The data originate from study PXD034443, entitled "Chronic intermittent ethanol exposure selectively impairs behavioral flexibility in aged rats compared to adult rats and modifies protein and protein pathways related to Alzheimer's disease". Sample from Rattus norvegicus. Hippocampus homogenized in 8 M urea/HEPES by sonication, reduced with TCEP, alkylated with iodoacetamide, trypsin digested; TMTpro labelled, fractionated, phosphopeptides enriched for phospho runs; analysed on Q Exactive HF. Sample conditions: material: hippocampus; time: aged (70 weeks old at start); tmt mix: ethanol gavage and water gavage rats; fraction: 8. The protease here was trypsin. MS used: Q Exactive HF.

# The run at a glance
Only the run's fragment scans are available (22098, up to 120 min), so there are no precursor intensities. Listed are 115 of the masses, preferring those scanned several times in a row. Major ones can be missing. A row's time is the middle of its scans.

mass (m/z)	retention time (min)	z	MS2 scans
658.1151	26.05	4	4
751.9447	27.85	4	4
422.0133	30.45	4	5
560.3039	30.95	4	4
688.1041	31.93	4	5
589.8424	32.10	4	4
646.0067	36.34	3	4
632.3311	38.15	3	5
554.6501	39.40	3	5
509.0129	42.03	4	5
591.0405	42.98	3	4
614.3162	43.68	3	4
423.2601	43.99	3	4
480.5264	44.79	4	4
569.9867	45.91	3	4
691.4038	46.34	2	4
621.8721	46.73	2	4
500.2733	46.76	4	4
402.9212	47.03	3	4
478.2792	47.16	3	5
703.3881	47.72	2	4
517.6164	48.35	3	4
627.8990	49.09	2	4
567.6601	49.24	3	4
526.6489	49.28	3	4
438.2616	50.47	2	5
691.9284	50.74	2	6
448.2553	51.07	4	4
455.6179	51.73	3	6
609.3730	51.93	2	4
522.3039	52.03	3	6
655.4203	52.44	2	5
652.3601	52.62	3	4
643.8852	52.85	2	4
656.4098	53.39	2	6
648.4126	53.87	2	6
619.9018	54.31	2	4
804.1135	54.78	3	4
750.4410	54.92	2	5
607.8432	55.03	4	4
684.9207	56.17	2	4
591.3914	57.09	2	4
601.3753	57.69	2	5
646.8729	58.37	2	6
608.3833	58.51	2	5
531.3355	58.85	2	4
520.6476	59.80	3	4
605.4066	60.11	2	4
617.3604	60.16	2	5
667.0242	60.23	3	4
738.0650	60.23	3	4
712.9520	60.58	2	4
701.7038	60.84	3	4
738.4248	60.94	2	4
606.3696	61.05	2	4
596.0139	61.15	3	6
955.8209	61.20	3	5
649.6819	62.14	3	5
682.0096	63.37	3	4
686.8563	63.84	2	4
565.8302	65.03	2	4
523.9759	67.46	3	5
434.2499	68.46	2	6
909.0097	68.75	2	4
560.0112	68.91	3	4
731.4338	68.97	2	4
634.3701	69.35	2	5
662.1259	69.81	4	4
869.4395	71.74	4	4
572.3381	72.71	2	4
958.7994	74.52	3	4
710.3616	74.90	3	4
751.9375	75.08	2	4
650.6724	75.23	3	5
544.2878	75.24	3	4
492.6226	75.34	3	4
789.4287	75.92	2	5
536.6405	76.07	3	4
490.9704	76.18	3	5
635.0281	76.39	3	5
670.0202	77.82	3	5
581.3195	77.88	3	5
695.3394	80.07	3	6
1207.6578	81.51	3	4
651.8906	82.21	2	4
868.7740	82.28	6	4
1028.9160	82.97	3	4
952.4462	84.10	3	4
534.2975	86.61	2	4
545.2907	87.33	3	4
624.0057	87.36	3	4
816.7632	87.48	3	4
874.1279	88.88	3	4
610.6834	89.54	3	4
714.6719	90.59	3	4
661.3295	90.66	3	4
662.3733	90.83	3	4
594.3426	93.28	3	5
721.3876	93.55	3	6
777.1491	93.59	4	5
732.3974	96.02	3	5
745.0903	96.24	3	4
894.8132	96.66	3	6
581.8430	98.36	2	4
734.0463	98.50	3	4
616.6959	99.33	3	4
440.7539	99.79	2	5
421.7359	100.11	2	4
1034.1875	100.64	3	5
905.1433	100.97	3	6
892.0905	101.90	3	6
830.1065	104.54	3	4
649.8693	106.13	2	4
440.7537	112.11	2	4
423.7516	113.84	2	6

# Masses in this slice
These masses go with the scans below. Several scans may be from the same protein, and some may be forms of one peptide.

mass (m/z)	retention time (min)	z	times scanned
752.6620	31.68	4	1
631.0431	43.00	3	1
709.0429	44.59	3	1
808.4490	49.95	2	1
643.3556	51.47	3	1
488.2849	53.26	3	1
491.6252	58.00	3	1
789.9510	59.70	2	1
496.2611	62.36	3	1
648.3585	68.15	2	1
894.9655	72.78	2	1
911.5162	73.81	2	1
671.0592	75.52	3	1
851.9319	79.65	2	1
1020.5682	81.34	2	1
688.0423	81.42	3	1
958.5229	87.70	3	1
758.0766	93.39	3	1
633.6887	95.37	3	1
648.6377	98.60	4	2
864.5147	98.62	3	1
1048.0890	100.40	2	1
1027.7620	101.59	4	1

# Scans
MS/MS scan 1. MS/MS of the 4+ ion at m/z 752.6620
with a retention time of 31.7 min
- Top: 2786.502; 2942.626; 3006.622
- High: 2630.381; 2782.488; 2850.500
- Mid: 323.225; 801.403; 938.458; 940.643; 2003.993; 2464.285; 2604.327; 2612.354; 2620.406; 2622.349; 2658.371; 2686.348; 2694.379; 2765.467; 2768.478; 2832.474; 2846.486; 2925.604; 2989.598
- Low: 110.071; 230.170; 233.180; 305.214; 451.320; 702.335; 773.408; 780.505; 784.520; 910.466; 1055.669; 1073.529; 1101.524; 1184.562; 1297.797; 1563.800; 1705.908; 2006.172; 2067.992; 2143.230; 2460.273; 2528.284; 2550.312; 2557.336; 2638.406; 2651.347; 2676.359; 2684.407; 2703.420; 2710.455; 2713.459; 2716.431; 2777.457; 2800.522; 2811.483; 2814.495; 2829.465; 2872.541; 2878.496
Labelled peaks: 451.320 [y1 +K[TMTpro]], 940.643 [y3 +GK[TMTpro]], 1055.669 [y4 +D], 1297.797 [y6 +LE], 1563.800 [b11], 2067.992 [b15], 2003.993 [b15-CH4SO], 110.071 [immonium H], 305.214 [whole tag]
Candidates, best first:
#1 [TMTpro]-RGQTC[Carbamidomethyl]VVHYTGM[Oxidation]LEDGK[TMTpro]K[TMTpro] - 90%
Protein: Peptidyl-prolyl cis-trans isomerase FKBP1A (Fkbp1a, Q62658)

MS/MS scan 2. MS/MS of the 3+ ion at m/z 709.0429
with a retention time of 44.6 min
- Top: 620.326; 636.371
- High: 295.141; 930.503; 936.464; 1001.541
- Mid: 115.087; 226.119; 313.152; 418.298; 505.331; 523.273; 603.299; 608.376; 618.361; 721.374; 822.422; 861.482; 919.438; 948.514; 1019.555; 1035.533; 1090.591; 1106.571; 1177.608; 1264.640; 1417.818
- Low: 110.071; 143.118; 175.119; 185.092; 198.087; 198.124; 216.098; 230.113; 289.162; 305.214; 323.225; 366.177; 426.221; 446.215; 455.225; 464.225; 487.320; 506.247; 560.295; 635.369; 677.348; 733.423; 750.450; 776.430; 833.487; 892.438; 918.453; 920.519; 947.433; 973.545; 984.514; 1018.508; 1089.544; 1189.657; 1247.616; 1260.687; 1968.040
Labelled peaks: 175.119 [y1 +R], 289.162 [y2 +N], 426.221 [y3 +H], 523.273 [y4 +P], 620.326 [y5 +P], 721.374 [y6 +T], 822.422 [y7 +T], 936.464 [y8 +N], 1035.533 [y9 +V], 1106.571 [y10 +A], 1177.608 [y11 +A], 1264.640 [y12 +S], 418.298 [b1 +[TMTpro]-L], 505.331 [b2 +S], 636.371 [b3 +M], 733.423 [b4 +P], 861.482 [b5 +Q], 948.514 [b6 +S], 1019.555 [b7 +A], 1090.591 [b8 +A], 1189.657 [b9 +V], 506.247 [y4-NH3], 603.299 [y5-NH3], 918.453 [y8-H2O], 919.438 [y8-NH3], 1018.508 [y9-NH3], 1089.544 [y10-NH3], 1247.616 [y12-NH3], 487.320 [b2-H2O], 618.361 [b3-H2O], 930.503 [b6-H2O], 1001.541 [b7-H2O], 608.376 [a3], 833.487 [a5], 920.519 [a6], 198.087 [internal-QS-H2O], 198.124 [internal-PQ-CO], 216.098 [internal-QS], 226.119 [internal-PQ], 230.113 [internal-SAA], 295.141 [internal-PQS-H2O], 313.152 [internal-PQS], 446.215 [internal-PPHN], 455.225 [internal-PQSAA], 110.071 [immonium H], 305.214 [whole tag]
Candidates, best first:
#1 [TMTpro]-LSMPQSAAVNTTPPHNR - 99%
Protein: Ral GTPase-activating protein subunit beta (Ralgapb, P86410)

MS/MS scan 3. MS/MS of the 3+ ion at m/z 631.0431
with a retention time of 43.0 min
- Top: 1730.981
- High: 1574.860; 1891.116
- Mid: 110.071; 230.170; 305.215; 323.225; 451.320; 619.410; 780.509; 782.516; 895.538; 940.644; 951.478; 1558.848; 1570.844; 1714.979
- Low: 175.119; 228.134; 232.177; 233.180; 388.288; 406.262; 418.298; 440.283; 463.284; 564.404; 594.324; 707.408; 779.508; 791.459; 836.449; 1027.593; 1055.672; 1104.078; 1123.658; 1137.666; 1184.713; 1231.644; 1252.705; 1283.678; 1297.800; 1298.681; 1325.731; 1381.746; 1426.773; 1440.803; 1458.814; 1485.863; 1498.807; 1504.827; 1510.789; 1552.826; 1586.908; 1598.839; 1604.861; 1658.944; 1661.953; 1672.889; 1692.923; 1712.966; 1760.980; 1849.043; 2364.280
Against scan 1, the neutral mass is about 1116.51 Da lighter. Recurring here: scan 1's y1, y3, y4 and y6. Moved by the same mass: scan 1's b15 to 951.478 (b6 here).
Labelled peaks: 451.320 [y1 +K[TMTpro]], 940.644 [y3 +GK[TMTpro]], 1055.672 [y4 +D], 1184.713 [y5 +E], 1297.800 [y6 +L], 1485.863 [y8 +GM], 406.262 [b1 +[TMTpro]-T], 463.284 [b2 +G], 594.324 [b3 +M], 707.408 [b4 +L], 836.449 [b5 +E], 951.478 [b6 +D], 1440.803 [b8 +GK[TMTpro]], 1891.116 [p], 305.215 [whole tag]
Candidates, best first:
#1 [TMTpro]-TGMLEDGK[TMTpro]K[TMTpro] - 99%
Protein: Peptidyl-prolyl cis-trans isomerase FKBP1A (Fkbp1a, Q62658)

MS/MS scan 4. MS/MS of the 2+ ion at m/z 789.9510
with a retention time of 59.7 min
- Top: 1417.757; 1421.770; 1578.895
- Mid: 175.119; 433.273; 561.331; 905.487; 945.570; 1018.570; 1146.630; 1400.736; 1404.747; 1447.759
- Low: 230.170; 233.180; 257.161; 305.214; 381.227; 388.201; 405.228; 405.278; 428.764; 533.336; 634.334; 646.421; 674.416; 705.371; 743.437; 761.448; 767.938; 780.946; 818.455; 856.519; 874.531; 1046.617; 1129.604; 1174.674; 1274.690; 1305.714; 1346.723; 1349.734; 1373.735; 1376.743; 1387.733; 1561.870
Labelled peaks: 175.119 [y1 +R], 405.228 [y3 +MV], 634.334 [y5 +TQ], 705.371 [y6 +A], 818.455 [y7 +L], 905.487 [y8 +S], 1018.570 [y9 +I], 1146.630 [y10 +Q], 433.273 [b1 +[TMTpro]-Q], 561.331 [b2 +Q], 674.416 [b3 +I], 761.448 [b4 +S], 874.531 [b5 +L], 945.570 [b6 +A], 1046.617 [b7 +T], 1174.674 [b8 +Q], 1305.714 [b9 +M], 257.161 [y2-NH3], 388.201 [y3-NH3], 1129.604 [y10-NH3], 743.437 [b4-H2O], 856.519 [b5-H2O], 405.278 [a1], 533.336 [a2], 646.421 [a3], 780.946 [p-H2O++], 1578.895 [p], 305.214 [whole tag]
Candidates, best first:
#1 [TMTpro]-QQISLATQMVR - 99%
Protein: T-complex protein 1 subunit epsilon (Cct5, Q68FQ0)

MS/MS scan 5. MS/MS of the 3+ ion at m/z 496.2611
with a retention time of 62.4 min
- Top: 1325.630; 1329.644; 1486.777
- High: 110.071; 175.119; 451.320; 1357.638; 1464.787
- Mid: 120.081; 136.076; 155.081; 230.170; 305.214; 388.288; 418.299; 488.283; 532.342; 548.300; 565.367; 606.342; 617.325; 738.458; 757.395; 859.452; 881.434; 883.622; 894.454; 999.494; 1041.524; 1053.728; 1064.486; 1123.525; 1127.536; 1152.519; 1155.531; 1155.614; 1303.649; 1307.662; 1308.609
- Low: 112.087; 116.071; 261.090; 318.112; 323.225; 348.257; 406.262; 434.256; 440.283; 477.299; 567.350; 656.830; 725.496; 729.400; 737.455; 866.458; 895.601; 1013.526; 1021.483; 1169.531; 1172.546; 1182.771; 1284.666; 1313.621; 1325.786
Labelled peaks: 175.119 [y1 +R], 488.283 [y4 +ALE], 617.325 [y5 +E], 881.434 [y7 +LE[Cation:Na]], 406.262 [b1 +[TMTpro]-T], 477.299 [b2 +A], 606.342 [b3 +E], 999.494 [b6 +LE[Cation:Na]E], 1064.486 [y9-NH3], 1486.777 [p], 112.087 [immonium R-NH3], 305.214 [whole tag]
Candidates, best first:
#1 [TMTpro]-TAELEEALER + a sodium ion in place of a proton (+21.982 Da) (site open) - 40%
Protein: Liprin-alpha-3 (Ppfia3, Q91Z79), if the peptide is right

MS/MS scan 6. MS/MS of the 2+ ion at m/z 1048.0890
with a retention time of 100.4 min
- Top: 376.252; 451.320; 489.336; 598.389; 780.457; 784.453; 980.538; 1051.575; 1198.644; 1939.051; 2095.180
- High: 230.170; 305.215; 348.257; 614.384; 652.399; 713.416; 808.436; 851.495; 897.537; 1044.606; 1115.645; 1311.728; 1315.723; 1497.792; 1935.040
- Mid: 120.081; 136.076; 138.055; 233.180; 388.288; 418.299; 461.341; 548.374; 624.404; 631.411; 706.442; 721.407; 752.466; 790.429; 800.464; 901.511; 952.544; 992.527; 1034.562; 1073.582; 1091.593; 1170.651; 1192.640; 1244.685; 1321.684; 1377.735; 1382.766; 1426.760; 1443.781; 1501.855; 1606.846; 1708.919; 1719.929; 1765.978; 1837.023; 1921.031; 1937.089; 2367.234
Labelled peaks: 451.320 [y1 +K[TMTpro]], 598.389 [y2 +F], 713.416 [y3 +D], 784.453 [y4 +A], 897.537 [y5 +I], 1044.606 [y6 +F], 1115.645 [y7 +A], 1244.685 [y8 +E], 1315.723 [y9 +A], 1443.781 [y10 +Q], 1606.846 [y11 +Y], 1719.929 [y12 +L], 376.252 [b1 +[TMTpro]-A], 489.336 [b2 +L], 652.399 [b3 +Y], 780.457 [b4 +Q], 851.495 [b5 +A], 980.538 [b6 +E], 1051.575 [b7 +A], 1198.644 [b8 +F], 1311.728 [b9 +I], 1382.766 [b10 +A], 1497.792 [b11 +D], 1426.760 [y10-NH3], 348.257 [a1], 461.341 [a2], 624.404 [a3], 752.466 [a4], 952.544 [a6], 1170.651 [a8], 2095.180 [p], 120.081 [immonium F], 136.076 [immonium Y], 305.215 [whole tag]
Candidates, best first:
#1 [TMTpro]-ALYQAEAFIADFK[TMTpro] - 99%
Protein: Serine protease inhibitor A3L (Serpina3l, P05544)

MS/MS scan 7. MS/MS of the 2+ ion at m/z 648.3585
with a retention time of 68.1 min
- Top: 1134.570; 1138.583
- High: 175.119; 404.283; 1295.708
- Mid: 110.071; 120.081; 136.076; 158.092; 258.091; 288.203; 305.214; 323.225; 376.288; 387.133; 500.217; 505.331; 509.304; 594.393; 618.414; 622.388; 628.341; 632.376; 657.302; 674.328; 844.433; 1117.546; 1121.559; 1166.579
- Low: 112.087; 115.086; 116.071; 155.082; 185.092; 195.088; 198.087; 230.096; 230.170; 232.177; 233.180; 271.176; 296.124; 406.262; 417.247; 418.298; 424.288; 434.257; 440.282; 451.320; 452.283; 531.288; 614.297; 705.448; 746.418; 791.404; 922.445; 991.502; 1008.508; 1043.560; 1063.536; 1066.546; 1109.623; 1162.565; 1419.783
Labelled peaks: 175.119 [y1 +R], 288.203 [y2 +L], 417.247 [y3 +E], 674.328 [y5 +PC[Carbamidomethyl]], 844.433 [y7 +GI], 452.283 [b1 +[TMTpro]-F], 509.304 [b2 +G], 622.388 [b3 +I], 1008.508 [b6 +PC[Carbamidomethyl]E], 158.092 [y1-NH3], 271.176 [y2-NH3], 657.302 [y5-NH3], 424.288 [a1], 594.393 [a3], 1295.708 [p], 387.133 [internal-PC[Carbamidomethyl]E], 500.217 [internal-IPC[Carbamidomethyl]E], 112.087 [immonium R-NH3], 120.081 [immonium F], 305.214 [whole tag]
Candidates, best first:
#1 [TMTpro]-FGIPC[Carbamidomethyl]ELR - 99%
Protein: Bifunctional phosphoribosylaminoimidazole carboxylase/phosphoribosylaminoimidazole succinocarboxamide synthetase (Paics, P51583)

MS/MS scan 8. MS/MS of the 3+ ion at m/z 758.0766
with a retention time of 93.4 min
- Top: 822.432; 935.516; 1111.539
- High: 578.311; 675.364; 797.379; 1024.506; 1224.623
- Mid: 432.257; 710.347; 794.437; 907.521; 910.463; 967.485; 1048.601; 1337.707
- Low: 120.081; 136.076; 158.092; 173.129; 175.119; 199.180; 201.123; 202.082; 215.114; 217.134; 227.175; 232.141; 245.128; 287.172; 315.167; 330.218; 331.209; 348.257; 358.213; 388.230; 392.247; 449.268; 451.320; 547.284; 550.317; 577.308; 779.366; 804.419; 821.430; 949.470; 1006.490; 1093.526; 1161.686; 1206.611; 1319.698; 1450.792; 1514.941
Labelled peaks: 175.119 [y1 +R], 232.141 [y2 +G], 331.209 [y3 +V], 432.257 [y4 +T], 547.284 [y5 +D], 710.347 [y6 +Y], 797.379 [y7 +S], 910.463 [y8 +L], 967.485 [y9 +G], 1024.506 [y10 +G], 1111.539 [y11 +S], 1224.623 [y12 +L], 1337.707 [y13 +I], 1450.792 [y14 +I], 392.247 [b1 +[TMTpro]-S], 449.268 [b2 +G], 578.311 [b3 +E], 675.364 [b4 +P], 822.432 [b5 +F], 935.516 [b6 +I], 1048.601 [b7 +I], 1161.686 [b8 +L], 158.092 [y1-NH3], 215.114 [y2-NH3], 779.366 [y7-H2O], 949.470 [y9-H2O], 1006.490 [y10-H2O], 1093.526 [y11-H2O], 1206.611 [y12-H2O], 1319.698 [y13-H2O], 804.419 [b5-H2O], 550.317 [a3], 794.437 [a5], 907.521 [a6], 173.129 [internal-LS-CO], 199.180 [internal-II-CO], 201.123 [internal-LS], 202.082 [internal-SGG], 217.134 [internal-PF-CO], 227.175 [internal-II], 245.128 [internal-PF], 315.167 [internal-LSGG], 358.213 [internal-PFI], 120.081 [immonium F], 136.076 [immonium Y]
Candidates, best first:
#1 [TMTpro]-SGEPFIILSGGLSYDTVGR - 99%
Protein: Syntaxin-binding protein 5 (Stxbp5, Q9WU70)

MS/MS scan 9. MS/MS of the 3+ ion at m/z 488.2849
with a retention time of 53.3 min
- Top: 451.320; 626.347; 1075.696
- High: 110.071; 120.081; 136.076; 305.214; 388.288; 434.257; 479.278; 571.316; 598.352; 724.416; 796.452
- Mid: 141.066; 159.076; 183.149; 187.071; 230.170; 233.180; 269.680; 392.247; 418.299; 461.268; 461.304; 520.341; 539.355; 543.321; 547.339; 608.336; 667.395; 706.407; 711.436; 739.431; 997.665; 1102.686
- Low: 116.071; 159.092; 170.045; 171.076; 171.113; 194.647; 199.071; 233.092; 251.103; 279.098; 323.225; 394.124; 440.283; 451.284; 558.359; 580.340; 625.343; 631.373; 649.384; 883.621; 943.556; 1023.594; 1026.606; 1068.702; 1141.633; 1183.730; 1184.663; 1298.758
Labelled peaks: 451.320 [y1 +K[TMTpro]], 269.680 [y2++ +S], 667.395 [y3 +E], 724.416 [y4 +G], 392.247 [b1 +[TMTpro]-S], 479.278 [b2 +S], 626.347 [b3 +F], 739.431 [b4 +L], 796.452 [b5 +G], 520.341 [y2-H2O], 649.384 [y3-H2O], 706.407 [y4-H2O], 461.268 [b2-H2O], 608.336 [b3-H2O], 451.284 [a2], 598.352 [a3], 711.436 [a4], 159.076 [internal-GE-CO], 171.113 [internal-LG], 187.071 [internal-GE], 120.081 [immonium F], 305.214 [whole tag]
Candidates, best first:
#1 [TMTpro]-SSFLGESK[TMTpro] - 99%
Protein: Vacuolar protein sorting 13 homolog A (Vps13a, A0A8I6A4A2)

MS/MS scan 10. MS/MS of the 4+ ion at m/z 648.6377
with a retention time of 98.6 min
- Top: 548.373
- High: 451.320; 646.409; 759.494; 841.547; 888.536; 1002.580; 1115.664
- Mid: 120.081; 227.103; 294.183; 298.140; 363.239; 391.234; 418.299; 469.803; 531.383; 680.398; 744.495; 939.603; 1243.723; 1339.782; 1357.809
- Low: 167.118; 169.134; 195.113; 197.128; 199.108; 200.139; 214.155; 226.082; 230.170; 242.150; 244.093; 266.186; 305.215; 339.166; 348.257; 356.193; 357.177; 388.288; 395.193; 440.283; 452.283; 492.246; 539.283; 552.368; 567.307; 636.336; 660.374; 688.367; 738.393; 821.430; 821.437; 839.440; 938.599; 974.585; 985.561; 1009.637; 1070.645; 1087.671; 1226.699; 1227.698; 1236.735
Labelled peaks: 451.320 [y1 +K[TMTpro]], 548.373 [y2 +P], 744.495 [y4 +PV], 841.547 [y5 +P], 938.599 [y6 +P], 469.803 [y6++], 1009.637 [y7 +A], 418.299 [b1 +[TMTpro]-L], 531.383 [b2 +L], 646.409 [b3 +D], 759.494 [b4 +L], 888.536 [b5 +E], 1002.580 [b6 +N], 1115.664 [b7 +I], 1243.723 [b8 +Q], 985.561 [b6-NH3], 1226.699 [b8-NH3], 1339.782 [b9-NH3], 974.585 [a6], 1087.671 [a7], 167.118 [internal-PP-CO], 169.134 [internal-PV-CO], 195.113 [internal-PP], 197.128 [internal-PV], 199.108 [internal-PE-CO], 214.155 [internal-IQ-CO], 226.082 [internal-EN-H2O], 227.103 [internal-PE], 242.150 [internal-IQ], 244.093 [internal-EN], 294.183 [internal-PPV], 298.140 [internal-PEA], 339.166 [internal-LEN-H2O], 356.193 [internal-NIQ], 357.177 [internal-LEN], 391.234 [internal-PPPV], 395.193 [internal-PEAP], 492.246 [internal-PEAPP], 305.215 [whole tag], 1227.698 [b8-NH3 M+1]
Candidates, best first:
#1 [TMTpro]-LLDLENIQIPEAPPPVPK[TMTpro] - 99%
Protein: Engulfment and cell motility 2 (Elmo2, A0A8I6G6K9)

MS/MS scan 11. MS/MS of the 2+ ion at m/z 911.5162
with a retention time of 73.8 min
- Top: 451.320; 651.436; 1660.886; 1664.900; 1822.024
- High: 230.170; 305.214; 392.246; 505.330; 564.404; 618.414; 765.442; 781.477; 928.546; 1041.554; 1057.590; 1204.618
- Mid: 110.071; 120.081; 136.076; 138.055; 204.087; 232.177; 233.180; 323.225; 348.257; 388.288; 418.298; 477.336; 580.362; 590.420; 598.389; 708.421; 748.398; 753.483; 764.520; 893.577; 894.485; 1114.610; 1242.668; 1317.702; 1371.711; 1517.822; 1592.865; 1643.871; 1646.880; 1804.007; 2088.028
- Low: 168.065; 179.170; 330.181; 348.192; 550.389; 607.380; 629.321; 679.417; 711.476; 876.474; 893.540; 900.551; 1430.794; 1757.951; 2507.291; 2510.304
Labelled peaks: 451.320 [y1 +K[TMTpro]], 580.362 [y2 +E], 708.421 [y3 +Q], 765.442 [y4 +G], 894.485 [y5 +E], 1041.554 [y6 +F], 1204.618 [y7 +Y], 1317.702 [y8 +L], 1430.794 [y9 +L], 392.246 [b1 +[TMTpro]-S], 505.330 [b2 +L], 618.414 [b3 +L], 781.477 [b4 +Y], 928.546 [b5 +F], 1057.590 [b6 +E], 1114.610 [b7 +G], 1242.668 [b8 +Q], 1371.711 [b9 +E], 876.474 [y5-H2O], 477.336 [a2], 590.420 [a3], 753.483 [a4], 900.551 [a5], 1822.024 [p], 120.081 [immonium F], 136.076 [immonium Y], 305.214 [whole tag]
Candidates, best first:
#1 [TMTpro]-SLLYFEGQEK[TMTpro] - 99%
Protein: Collagen type IV alpha 2 chain (Col4a2, F1M6Q3)

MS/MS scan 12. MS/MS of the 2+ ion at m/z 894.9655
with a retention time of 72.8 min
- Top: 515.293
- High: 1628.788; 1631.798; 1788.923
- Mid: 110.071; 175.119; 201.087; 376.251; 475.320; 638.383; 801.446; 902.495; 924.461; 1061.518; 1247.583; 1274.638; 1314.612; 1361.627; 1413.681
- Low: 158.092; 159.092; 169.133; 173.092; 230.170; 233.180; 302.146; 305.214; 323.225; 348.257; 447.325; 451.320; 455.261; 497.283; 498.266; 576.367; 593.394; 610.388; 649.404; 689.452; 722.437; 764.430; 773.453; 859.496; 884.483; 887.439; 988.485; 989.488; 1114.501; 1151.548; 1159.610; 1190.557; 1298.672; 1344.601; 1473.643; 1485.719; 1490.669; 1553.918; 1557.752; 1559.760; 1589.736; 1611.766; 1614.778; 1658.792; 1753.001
Labelled peaks: 175.119 [y1 +R], 515.293 [y5], 887.439 [y8 +WAD], 988.485 [y9 +T], 1151.548 [y10 +Y], 1314.612 [y11 +Y], 1413.681 [y12 +V], 376.251 [b1 +[TMTpro]-A], 475.320 [b2 +V], 638.383 [b3 +Y], 801.446 [b4 +Y], 902.495 [b5 +T], 1159.610 [b7 +WA], 1274.638 [b8 +D], 158.092 [y1-NH3], 302.146 [y3-NH3], 497.283 [y5-H2O], 498.266 [y5-NH3], 884.483 [b5-H2O], 348.257 [a1], 447.325 [a2], 610.388 [a3], 773.453 [a4], 1788.923 [p], 159.092 [immonium W], 305.214 [whole tag], 989.488 [y9 M+1]
Candidates, best first:
#1 [TMTpro]-AVYYTWADPVGSR - 99%
Protein: Vacuolar protein sorting 13 homolog A (Vps13a, A0A8I6A4A2)

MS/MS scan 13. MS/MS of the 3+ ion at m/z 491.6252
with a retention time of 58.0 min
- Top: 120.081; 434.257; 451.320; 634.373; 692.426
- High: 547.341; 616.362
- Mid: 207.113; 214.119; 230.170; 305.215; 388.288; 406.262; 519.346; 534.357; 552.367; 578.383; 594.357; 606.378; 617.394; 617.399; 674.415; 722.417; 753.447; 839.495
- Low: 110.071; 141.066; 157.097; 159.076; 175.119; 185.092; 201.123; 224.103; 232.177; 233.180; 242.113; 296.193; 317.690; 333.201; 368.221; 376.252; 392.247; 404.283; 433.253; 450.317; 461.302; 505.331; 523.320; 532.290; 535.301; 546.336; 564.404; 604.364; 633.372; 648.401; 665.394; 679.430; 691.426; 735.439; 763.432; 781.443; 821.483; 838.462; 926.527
Labelled peaks: 451.320 [y1 +K[TMTpro]], 552.367 [y2 +T], 692.426 [y4 +GT[Dehydrated]], 839.495 [y5 +F], 926.527 [y6 +S], 434.257 [b1 +[TMTpro]-E], 547.341 [b2 +I], 634.373 [b3 +S], 781.443 [b4 +F], 838.462 [b5 +G], 534.357 [y2-H2O], 617.394 [y3-H2O], 674.415 [y4-H2O], 821.483 [y5-H2O], 616.362 [b3-H2O], 763.432 [b4-H2O], 406.262 [a1], 519.346 [a2], 606.378 [a3], 753.447 [a4], 141.066 [internal-GT[Dehydrated]], 157.097 [internal-T[Dehydrated]T-CO], 185.092 [internal-T[Dehydrated]T], 201.123 [internal-IS], 224.103 [internal-GT[Dehydrated]T-H2O], 242.113 [internal-GT[Dehydrated]T], 120.081 [immonium F], 305.215 [whole tag]
Candidates, best first:
#1 [TMTpro]-EISFGT[Dehydrated]TK[TMTpro] - 80%
#2 [TMTpro]-EISFGTT[Dehydrated]K[TMTpro] - 10%
The fragments leave the site open.
Protein: T-complex protein 1 subunit epsilon (Cct5, Q68FQ0)

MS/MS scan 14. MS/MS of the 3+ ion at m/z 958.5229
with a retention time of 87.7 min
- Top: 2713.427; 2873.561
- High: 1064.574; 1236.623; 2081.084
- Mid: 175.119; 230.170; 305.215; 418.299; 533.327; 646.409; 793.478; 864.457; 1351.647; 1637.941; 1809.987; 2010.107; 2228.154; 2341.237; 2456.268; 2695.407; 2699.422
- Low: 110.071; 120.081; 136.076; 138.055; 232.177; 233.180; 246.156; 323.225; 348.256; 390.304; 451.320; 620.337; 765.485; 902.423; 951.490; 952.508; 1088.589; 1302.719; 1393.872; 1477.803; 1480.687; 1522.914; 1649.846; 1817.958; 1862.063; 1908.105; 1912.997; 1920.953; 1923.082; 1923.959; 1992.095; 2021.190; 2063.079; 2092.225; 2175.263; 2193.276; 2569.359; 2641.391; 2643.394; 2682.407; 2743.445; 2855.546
Labelled peaks: 175.119 [y1 +R], 620.337 [y6], 864.457 [y8 +PF], 951.490 [y9 +S], 1064.574 [y10 +L], 1236.623 [y12 +GD], 1351.647 [y13 +N[Deamidated]], 1480.687 [y14 +E], 1912.997 [y15 +K[TMTpro]], 2081.084 [y17 +PA], 2228.154 [y18 +F], 2456.268 [y20 +DI], 418.299 [b1 +[TMTpro]-I], 533.327 [b2 +D], 646.409 [b3 +I], 793.478 [b4 +F], 1393.872 [b7 +PAK[TMTpro]], 1522.914 [b8 +E], 1637.941 [b9 +N[Deamidated]], 1809.987 [b11 +GD], 1923.082 [b12 +L], 2010.107 [b13 +S], 2699.422 [b20], 2063.079 [y17-H2O], 1992.095 [b13-H2O], 2682.407 [b20-NH3], 390.304 [a1], 765.485 [a4], 2873.561 [p], 120.081 [immonium F], 305.215 [whole tag]
Candidates, best first:
#1 [TMTpro]-IDIFPAK[TMTpro]EN[Deamidated]GDLSPFSGTSLR - 99%
Protein: 1-phosphatidylinositol 4,5-bisphosphate phosphodiesterase gamma-1 (Plcg1, P10686)

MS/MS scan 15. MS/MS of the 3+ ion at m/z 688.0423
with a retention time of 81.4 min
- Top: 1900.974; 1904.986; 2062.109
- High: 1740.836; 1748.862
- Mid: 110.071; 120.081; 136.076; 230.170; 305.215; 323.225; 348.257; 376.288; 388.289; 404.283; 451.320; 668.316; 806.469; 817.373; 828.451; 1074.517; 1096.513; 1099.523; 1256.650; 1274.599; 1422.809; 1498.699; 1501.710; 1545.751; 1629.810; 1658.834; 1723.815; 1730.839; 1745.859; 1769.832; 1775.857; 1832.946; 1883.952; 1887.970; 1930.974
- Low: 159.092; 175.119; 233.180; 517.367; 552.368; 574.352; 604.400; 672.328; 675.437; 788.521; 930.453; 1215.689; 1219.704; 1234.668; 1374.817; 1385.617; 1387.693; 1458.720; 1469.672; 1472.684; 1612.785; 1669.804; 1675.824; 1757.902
Labelled peaks: 451.320 [y1 +K[TMTpro]], 806.469 [y5], 1074.517 [y7 +MD[Cation:Na]], 1274.599 [y9 +AE], 1387.693 [y10 +L], 1458.720 [y11 +A], 1545.751 [y12 +S], 1658.834 [y13 +I], 404.283 [b1 +[TMTpro]-V], 517.367 [b2 +I], 604.400 [b3 +S], 675.437 [b4 +A], 788.521 [b5 +L], 1256.650 [b9], 376.288 [a1], 2062.109 [p], 305.215 [whole tag]
Candidates, best first:
#1 [TMTpro]-VISALAEMDSGPNK[TMTpro] plus a sodium ion in place of a proton (+21.982 Da), site not determined - 40%
Protein: Kinesin-like protein KIF1A (Kif1a, F1M4A4), if the peptide is right

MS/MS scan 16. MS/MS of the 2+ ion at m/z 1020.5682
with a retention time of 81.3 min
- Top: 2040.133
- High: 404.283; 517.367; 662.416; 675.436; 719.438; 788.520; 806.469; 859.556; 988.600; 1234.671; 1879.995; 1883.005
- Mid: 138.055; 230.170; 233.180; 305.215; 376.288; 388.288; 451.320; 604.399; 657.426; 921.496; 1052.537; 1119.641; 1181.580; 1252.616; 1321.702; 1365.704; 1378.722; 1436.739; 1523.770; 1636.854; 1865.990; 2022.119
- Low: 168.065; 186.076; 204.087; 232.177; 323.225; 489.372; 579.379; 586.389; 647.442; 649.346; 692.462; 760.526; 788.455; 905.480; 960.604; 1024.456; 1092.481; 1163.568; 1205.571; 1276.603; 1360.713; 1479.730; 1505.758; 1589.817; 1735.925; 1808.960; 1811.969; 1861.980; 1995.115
Labelled peaks: 451.320 [y1 +K[TMTpro]], 662.416 [y3 +PN], 719.438 [y4 +G], 806.469 [y5 +S], 921.496 [y6 +D], 1052.537 [y7 +M], 1181.580 [y8 +E], 1252.616 [y9 +A], 1365.704 [y10 +L], 1436.739 [y11 +A], 1523.770 [y12 +S], 1636.854 [y13 +I], 404.283 [b1 +[TMTpro]-V], 517.367 [b2 +I], 604.399 [b3 +S], 675.436 [b4 +A], 788.520 [b5 +L], 859.556 [b6 +A], 988.600 [b7 +E], 1119.641 [b8 +M], 1234.671 [b9 +D], 1321.702 [b10 +S], 1378.722 [b11 +G], 1589.817 [b13 +PN], 788.455 [y5-H2O], 1163.568 [y8-H2O], 1505.758 [y12-H2O], 586.389 [b3-H2O], 657.426 [b4-H2O], 1360.713 [b11-H2O], 376.288 [a1], 489.372 [a2], 647.442 [a4], 760.526 [a5], 960.604 [a7], 2040.133 [p], 305.215 [whole tag]
Candidates, best first:
#1 [TMTpro]-VISALAEMDSGPNK[TMTpro] - 99%
Protein: Kinesin-like protein KIF1A (Kif1a, F1M4A4)

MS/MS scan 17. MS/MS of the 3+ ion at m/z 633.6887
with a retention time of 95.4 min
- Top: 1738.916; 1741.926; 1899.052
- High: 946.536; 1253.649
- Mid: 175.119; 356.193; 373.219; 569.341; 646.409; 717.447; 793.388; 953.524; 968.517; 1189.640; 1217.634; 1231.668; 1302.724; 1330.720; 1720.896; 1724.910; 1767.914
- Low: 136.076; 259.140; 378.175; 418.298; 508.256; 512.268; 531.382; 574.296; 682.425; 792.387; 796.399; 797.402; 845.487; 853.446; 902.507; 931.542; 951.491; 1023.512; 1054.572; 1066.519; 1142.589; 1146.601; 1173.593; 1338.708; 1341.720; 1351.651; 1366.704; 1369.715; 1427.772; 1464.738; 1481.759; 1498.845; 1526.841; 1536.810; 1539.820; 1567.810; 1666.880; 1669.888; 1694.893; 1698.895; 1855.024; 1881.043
Labelled peaks: 175.119 [y1 +R], 373.219 [y3 +PT], 569.341 [y5 +PV], 682.425 [y6 +I], 845.487 [y7 +Y], 946.536 [y8 +T], 1253.649 [y11 +AVD[Cation:Na]], 1481.759 [y13 +LD], 418.298 [b1 +[TMTpro]-L], 531.382 [b2 +L], 646.409 [b3 +D], 717.447 [b4 +A], 953.524 [b6 +VD[Cation:Na]], 1054.572 [b7 +T], 1217.634 [b8 +Y], 1330.720 [b9 +I], 1427.772 [b10 +P], 1526.841 [b11 +V], 259.140 [y2-NH3], 356.193 [y3-NH3], 1066.519 [y9-NH3], 1351.651 [y12-NH3], 1464.738 [y13-NH3], 1189.640 [a8], 1302.724 [a9], 1498.845 [a11], 1899.052 [p], 136.076 [immonium Y]
Candidates, best first:
#1 [TMTpro]-LLDAVDTYIPVPTR + a sodium ion in place of a proton (+21.982 Da) (site open) - 90%
Protein: Elongation factor Tu, mitochondrial (Tufm, P85834)

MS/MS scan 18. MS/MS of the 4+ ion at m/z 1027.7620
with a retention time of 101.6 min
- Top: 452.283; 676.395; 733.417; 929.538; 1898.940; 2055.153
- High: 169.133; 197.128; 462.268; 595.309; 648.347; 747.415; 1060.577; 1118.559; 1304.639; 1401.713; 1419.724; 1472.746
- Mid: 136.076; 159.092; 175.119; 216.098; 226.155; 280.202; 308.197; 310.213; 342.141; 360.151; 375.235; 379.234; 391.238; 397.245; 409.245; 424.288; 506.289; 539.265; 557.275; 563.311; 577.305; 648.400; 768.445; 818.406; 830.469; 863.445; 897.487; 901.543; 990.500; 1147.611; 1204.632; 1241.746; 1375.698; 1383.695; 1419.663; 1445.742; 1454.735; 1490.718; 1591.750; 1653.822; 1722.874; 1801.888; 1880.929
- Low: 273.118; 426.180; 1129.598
Labelled peaks: 175.119 [y1 +R], 375.235 [y3 +SL], 462.268 [y4 +S], 648.347 [y5 +W], 747.415 [y6 +V], 990.500 [y8 +QD], 1118.559 [y10 +GA], 1304.639 [y11 +W], 1419.663 [y12 +D], 1591.750 [y14 +TA], 1801.888 [y16 +PI], 1898.940 [y17 +P], 506.289 [b2 +[TMTpro]-SN], 563.311 [b3 +G], 676.395 [b4 +L], 733.417 [b5 +G], 830.469 [b6 +P], 929.538 [b7 +V], 1060.577 [b8 +M], 1147.611 [b9 +S], 1204.632 [b10 +G], 1419.724 [b12 +NT], 1653.822 [b14 +AY], 1880.929 [y17-H2O], 1129.598 [b9-H2O], 1401.713 [b12-H2O], 1472.746 [b13-H2O], 648.400 [a4], 901.543 [a7], 169.133 [internal-PV-CO], 197.128 [internal-PV], 216.098 [internal-NT], 273.118 [internal-GNT], 308.197 [internal-PPI], 310.213 [internal-PVI], 360.151 [internal-SGNT], 397.245 [internal-PVIS], 409.245 [internal-PPIT], 557.275 [internal-PVISC[Carbamidomethyl]], 595.309 [internal-PPITAD], 136.076 [immonium Y], 159.092 [immonium W]
Candidates, best first:
#1 [TMTpro]-SNGLGPVMSGNTAYPVISC[Carbamidomethyl]PPITADWGAQDVWSSLR - 99%
Protein: Bifunctional phosphoribosylaminoimidazole carboxylase/phosphoribosylaminoimidazole succinocarboxamide synthetase (Paics, P51583)

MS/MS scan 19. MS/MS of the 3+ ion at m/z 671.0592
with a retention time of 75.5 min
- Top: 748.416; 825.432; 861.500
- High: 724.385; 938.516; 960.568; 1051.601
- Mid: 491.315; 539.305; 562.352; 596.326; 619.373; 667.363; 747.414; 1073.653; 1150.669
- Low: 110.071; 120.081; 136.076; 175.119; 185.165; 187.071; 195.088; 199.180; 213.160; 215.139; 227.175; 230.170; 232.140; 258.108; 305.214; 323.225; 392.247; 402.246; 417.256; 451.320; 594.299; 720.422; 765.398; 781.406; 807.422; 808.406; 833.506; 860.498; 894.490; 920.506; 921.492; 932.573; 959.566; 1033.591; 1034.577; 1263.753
Labelled peaks: 175.119 [y1 +R], 232.140 [y2 +G], 402.246 [y4 +GI], 539.305 [y5 +H], 596.326 [y6 +G], 667.363 [y7 +A], 724.385 [y8 +G], 825.432 [y9 +T], 938.516 [y10 +I], 1051.601 [y11 +L], 1150.669 [y12 +V], 1263.753 [y13 +I], 392.247 [b1 +[TMTpro]-S], 491.315 [b2 +V], 562.352 [b3 +A], 619.373 [b4 +G], 748.416 [b5 +E], 861.500 [b6 +I], 960.568 [b7 +V], 1073.653 [b8 +L], 807.422 [y9-H2O], 808.406 [y9-NH3], 920.506 [y10-H2O], 921.492 [y10-NH3], 1033.591 [y11-H2O], 1034.577 [y11-NH3], 720.422 [a5], 833.506 [a6], 932.573 [a7], 185.165 [internal-IV-CO], 187.071 [internal-GE], 195.088 [internal-GH], 199.180 [internal-LI-CO], 213.160 [internal-IV], 215.139 [internal-IT], 227.175 [internal-LI], 258.108 [internal-AGE], 110.071 [immonium H], 305.214 [whole tag]
Candidates, best first:
#1 [TMTpro]-SVAGEIVLITGAGHGIGR - 99%
Protein: Estradiol 17-beta-dehydrogenase 11 (Hsd17b11, Q6AYS8)

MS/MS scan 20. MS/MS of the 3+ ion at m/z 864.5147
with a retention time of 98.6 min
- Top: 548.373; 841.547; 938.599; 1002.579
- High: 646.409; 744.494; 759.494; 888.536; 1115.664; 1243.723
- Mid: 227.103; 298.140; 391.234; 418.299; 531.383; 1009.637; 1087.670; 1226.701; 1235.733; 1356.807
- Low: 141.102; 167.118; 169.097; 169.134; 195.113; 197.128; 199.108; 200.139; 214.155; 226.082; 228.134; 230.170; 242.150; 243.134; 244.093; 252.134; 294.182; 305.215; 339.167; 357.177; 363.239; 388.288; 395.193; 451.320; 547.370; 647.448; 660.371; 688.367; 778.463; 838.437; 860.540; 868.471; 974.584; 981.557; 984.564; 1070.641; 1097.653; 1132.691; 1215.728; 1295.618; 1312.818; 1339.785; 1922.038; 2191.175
The same neutral mass as scan 10, at another charge and at about the same time. Shared peaks include scan 10's b7, b8, y1, y2, y4, y5, y6 and y7.
Labelled peaks: 451.320 [y1 +K[TMTpro]], 548.373 [y2 +P], 647.448 [y3 +V], 744.494 [y4 +P], 841.547 [y5 +P], 938.599 [y6 +P], 1009.637 [y7 +A], 1235.733 [y9 +PE], 418.299 [b1 +[TMTpro]-L], 531.383 [b2 +L], 646.409 [b3 +D], 759.494 [b4 +L], 888.536 [b5 +E], 1002.579 [b6 +N], 1115.664 [b7 +I], 1243.723 [b8 +Q], 1356.807 [b9 +I], 984.564 [b6-H2O], 1097.653 [b7-H2O], 1226.701 [b8-NH3], 1339.785 [b9-NH3], 860.540 [a5], 974.584 [a6], 1087.670 [a7], 1215.728 [a8], 141.102 [internal-AP-CO], 167.118 [internal-PP-CO], 169.097 [internal-AP], 169.134 [internal-PV-CO], 195.113 [internal-PP], 197.128 [internal-PV], 199.108 [internal-PE-CO], 200.139 [internal-NI-CO], 214.155 [internal-IQ-CO], 226.082 [internal-EN-H2O], 227.103 [internal-PE], 228.134 [internal-NI], 242.150 [internal-IQ], 243.134 [internal-LE], 244.093 [internal-EN], 294.182 [internal-PPV], 298.140 [internal-PEA], 339.167 [internal-LEN-H2O], 357.177 [internal-LEN], 391.234 [internal-PPPV], 395.193 [internal-PEAP], 305.215 [whole tag]
Candidates, best first:
#1 [TMTpro]-LLDLENIQIPEAPPPVPK[TMTpro] - 99%
Protein: Engulfment and cell motility 2 (Elmo2, A0A8I6G6K9)

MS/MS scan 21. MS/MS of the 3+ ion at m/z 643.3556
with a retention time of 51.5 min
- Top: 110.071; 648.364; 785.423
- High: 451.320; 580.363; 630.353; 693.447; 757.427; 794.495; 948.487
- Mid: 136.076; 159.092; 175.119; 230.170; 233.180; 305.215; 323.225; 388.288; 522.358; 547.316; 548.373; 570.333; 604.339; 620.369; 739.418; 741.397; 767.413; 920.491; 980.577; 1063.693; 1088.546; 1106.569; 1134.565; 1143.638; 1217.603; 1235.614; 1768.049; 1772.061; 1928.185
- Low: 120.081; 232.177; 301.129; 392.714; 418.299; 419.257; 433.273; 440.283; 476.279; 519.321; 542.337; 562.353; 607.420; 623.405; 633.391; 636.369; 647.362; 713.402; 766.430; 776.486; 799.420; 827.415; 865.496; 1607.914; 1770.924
Labelled peaks: 451.320 [y1 +K[TMTpro]], 580.363 [y2 +E], 693.447 [y3 +L], 794.495 [y4 +T], 980.577 [y5 +W], 1143.638 [y6 +Y], 419.257 [b1 +[TMTpro]-N], 476.279 [b2 +G], 547.316 [b3 +A], 648.364 [b4 +T], 785.423 [b5 +H], 948.487 [b6 +Y], 1134.565 [b7 +W], 1235.614 [b8 +T], 562.353 [y2-H2O], 776.486 [y4-H2O], 630.353 [b4-H2O], 767.413 [b5-H2O], 1217.603 [b8-H2O], 519.321 [a3], 620.369 [a4], 757.427 [a5], 920.491 [a6], 1106.569 [a7], 301.129 [internal-HY], 110.071 [immonium H], 136.076 [immonium Y], 159.092 [immonium W], 305.215 [whole tag]
Candidates, best first:
#1 [TMTpro]-NGATHYWTLEK[TMTpro] - 99%
Protein: Kinesin-like protein KIF1A (Kif1a, F1M4A4)

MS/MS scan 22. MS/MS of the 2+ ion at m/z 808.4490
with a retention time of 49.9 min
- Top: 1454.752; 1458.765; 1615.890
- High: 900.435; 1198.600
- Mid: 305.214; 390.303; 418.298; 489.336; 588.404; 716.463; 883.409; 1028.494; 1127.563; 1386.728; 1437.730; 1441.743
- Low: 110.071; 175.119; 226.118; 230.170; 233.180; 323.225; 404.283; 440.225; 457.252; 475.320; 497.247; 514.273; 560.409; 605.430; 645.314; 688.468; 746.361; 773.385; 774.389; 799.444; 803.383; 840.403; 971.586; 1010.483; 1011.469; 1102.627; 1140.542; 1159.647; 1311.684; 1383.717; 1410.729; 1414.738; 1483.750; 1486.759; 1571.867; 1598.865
Labelled peaks: 175.119 [y1 +R], 457.252 [y4 +PQG], 514.273 [y5 +G], 645.314 [y6 +M], 746.361 [y7 +T], 803.383 [y8 +G], 900.435 [y9 +P], 1028.494 [y10 +Q], 1127.563 [y11 +V], 1198.600 [y12 +A], 418.298 [b1 +[TMTpro]-I], 489.336 [b2 +A], 588.404 [b3 +V], 716.463 [b4 +Q], 971.586 [b7 +PGT], 1102.627 [b8 +M], 1159.647 [b9 +G], 440.225 [y4-NH3], 497.247 [y5-NH3], 883.409 [y9-NH3], 1010.483 [y10-H2O], 1011.469 [y10-NH3], 390.303 [a1], 560.409 [a3], 688.468 [a4], 799.444 [p-H2O++], 1615.890 [p], 305.214 [whole tag]
Candidates, best first:
#1 [TMTpro]-IAVQPGTMGPQGR - 99%
Protein: Collagen type IV alpha 2 chain (Col4a2, F1M6Q3)

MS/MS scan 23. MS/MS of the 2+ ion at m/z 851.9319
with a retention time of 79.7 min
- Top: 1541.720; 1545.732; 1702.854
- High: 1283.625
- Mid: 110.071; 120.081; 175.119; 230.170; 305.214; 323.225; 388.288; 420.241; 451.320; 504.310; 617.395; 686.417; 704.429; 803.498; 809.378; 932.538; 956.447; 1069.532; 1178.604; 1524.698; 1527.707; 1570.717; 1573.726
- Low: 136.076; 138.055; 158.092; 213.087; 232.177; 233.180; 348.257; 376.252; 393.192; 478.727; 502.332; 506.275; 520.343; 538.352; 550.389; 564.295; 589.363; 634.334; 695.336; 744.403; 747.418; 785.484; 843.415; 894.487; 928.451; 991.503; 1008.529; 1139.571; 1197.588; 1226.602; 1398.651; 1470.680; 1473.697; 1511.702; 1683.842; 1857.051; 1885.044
Labelled peaks: 175.119 [y1 +R], 393.192 [y3 +SM], 506.275 [y4 +L], 634.334 [y5 +Q], 747.418 [y6 +I], 894.487 [y7 +F], 1008.529 [y8 +N], 1139.571 [y9 +M], 1226.602 [y10 +S], 1283.625 [y11 +G], 420.241 [b1 +[TMTpro]-D], 564.295 [b3 +GS], 695.336 [b4 +M], 809.378 [b5 +N], 956.447 [b6 +F], 1069.532 [b7 +I], 1197.588 [b8 +Q], 158.092 [y1-NH3], 991.503 [y8-NH3], 928.451 [a6], 843.415 [p-NH3++], 1702.854 [p], 120.081 [immonium F], 305.214 [whole tag]
Candidates, best first:
#1 [TMTpro]-DGSMNFIQLSMR - 99%
Protein: Vacuolar protein sorting 13 homolog A (Vps13a, A0A8I6A4A2)

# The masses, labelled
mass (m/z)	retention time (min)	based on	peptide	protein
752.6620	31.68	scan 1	[TMTpro]-RGQTC[Carbamidomethyl]VVHYTGM[Oxidation]LEDGK[TMTpro]K[TMTpro]	Fkbp1a
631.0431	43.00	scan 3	[TMTpro]-TGMLEDGK[TMTpro]K[TMTpro]	Fkbp1a
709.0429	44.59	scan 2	[TMTpro]-LSMPQSAAVNTTPPHNR	Ralgapb
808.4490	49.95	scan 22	[TMTpro]-IAVQPGTMGPQGR	Col4a2
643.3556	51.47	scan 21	[TMTpro]-NGATHYWTLEK[TMTpro]	Kif1a
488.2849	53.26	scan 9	[TMTpro]-SSFLGESK[TMTpro]	Vps13a
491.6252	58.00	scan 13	[TMTpro]-EISFGT[Dehydrated]TK[TMTpro] (site uncertain)	Cct5
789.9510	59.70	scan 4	[TMTpro]-QQISLATQMVR	Cct5
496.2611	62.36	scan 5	[TMTpro]-TAELEEALER plus a sodium ion in place of a proton (+21.982 Da), site not determined (only a guess)	Ppfia3, if the peptide is right
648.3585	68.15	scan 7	[TMTpro]-FGIPC[Carbamidomethyl]ELR	Paics
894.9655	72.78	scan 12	[TMTpro]-AVYYTWADPVGSR	Vps13a
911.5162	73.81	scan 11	[TMTpro]-SLLYFEGQEK[TMTpro]	Col4a2
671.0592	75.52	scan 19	[TMTpro]-SVAGEIVLITGAGHGIGR	Hsd17b11
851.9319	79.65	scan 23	[TMTpro]-DGSMNFIQLSMR	Vps13a
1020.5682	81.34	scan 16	[TMTpro]-VISALAEMDSGPNK[TMTpro]	Kif1a
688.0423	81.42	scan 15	[TMTpro]-VISALAEMDSGPNK[TMTpro] with a sodium ion in place of a proton (+21.982 Da) (unlocalised) (only a guess)	Kif1a, if the peptide is right
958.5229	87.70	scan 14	[TMTpro]-IDIFPAK[TMTpro]EN[Deamidated]GDLSPFSGTSLR	Plcg1
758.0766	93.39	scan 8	[TMTpro]-SGEPFIILSGGLSYDTVGR	Stxbp5
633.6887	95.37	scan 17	[TMTpro]-LLDAVDTYIPVPTR, carrying a sodium ion in place of a proton (+21.982 Da) at an undetermined site	Tufm
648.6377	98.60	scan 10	[TMTpro]-LLDLENIQIPEAPPPVPK[TMTpro]	Elmo2
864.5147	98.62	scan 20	[TMTpro]-LLDLENIQIPEAPPPVPK[TMTpro]	Elmo2
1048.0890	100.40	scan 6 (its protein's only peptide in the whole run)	[TMTpro]-ALYQAEAFIADFK[TMTpro]	Serpina3l (rests on one peptide)
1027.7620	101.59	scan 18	[TMTpro]-SNGLGPVMSGNTAYPVISC[Carbamidomethyl]PPITADWGAQDVWSSLR	Paics

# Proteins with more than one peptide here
- Scans 1 and 3: 2 peptides of Peptidyl-prolyl cis-trans isomerase FKBP1A (Fkbp1a, Q62658). These scans cover residues 19-36 of its 108 residues.
- Scans 4 and 13: 2 peptides of T-complex protein 1 subunit epsilon (Cct5, Q68FQ0). These scans cover residues 361-368 and 515-525 of its 541 residues.
- Scans 7 and 18: 2 peptides of Bifunctional phosphoribosylaminoimidazole carboxylase/phosphoribosylaminoimidazole succinocarboxamide synthetase (Paics, P51583). These scans cover residues 291-298 and 332-367 of its 425 residues.
- Scans 9, 12 and 23: 3 peptides of Vacuolar protein sorting 13 homolog A (Vps13a, A0A8I6A4A2). These scans cover residues 869-880, 1742-1749 and 2437-2449 of its 3167 residues.
- Scans 11 and 22: 2 peptides of Collagen type IV alpha 2 chain (Col4a2, F1M6Q3). These scans cover residues 1392-1404 and 1511-1520 of its 1707 residues.
- Scans 16 and 21: 2 peptides of Kinesin-like protein KIF1A (Kif1a, F1M4A4). These scans cover residues 281-294 and 803-813 of its 1707 residues. Scan 15 may belong here too.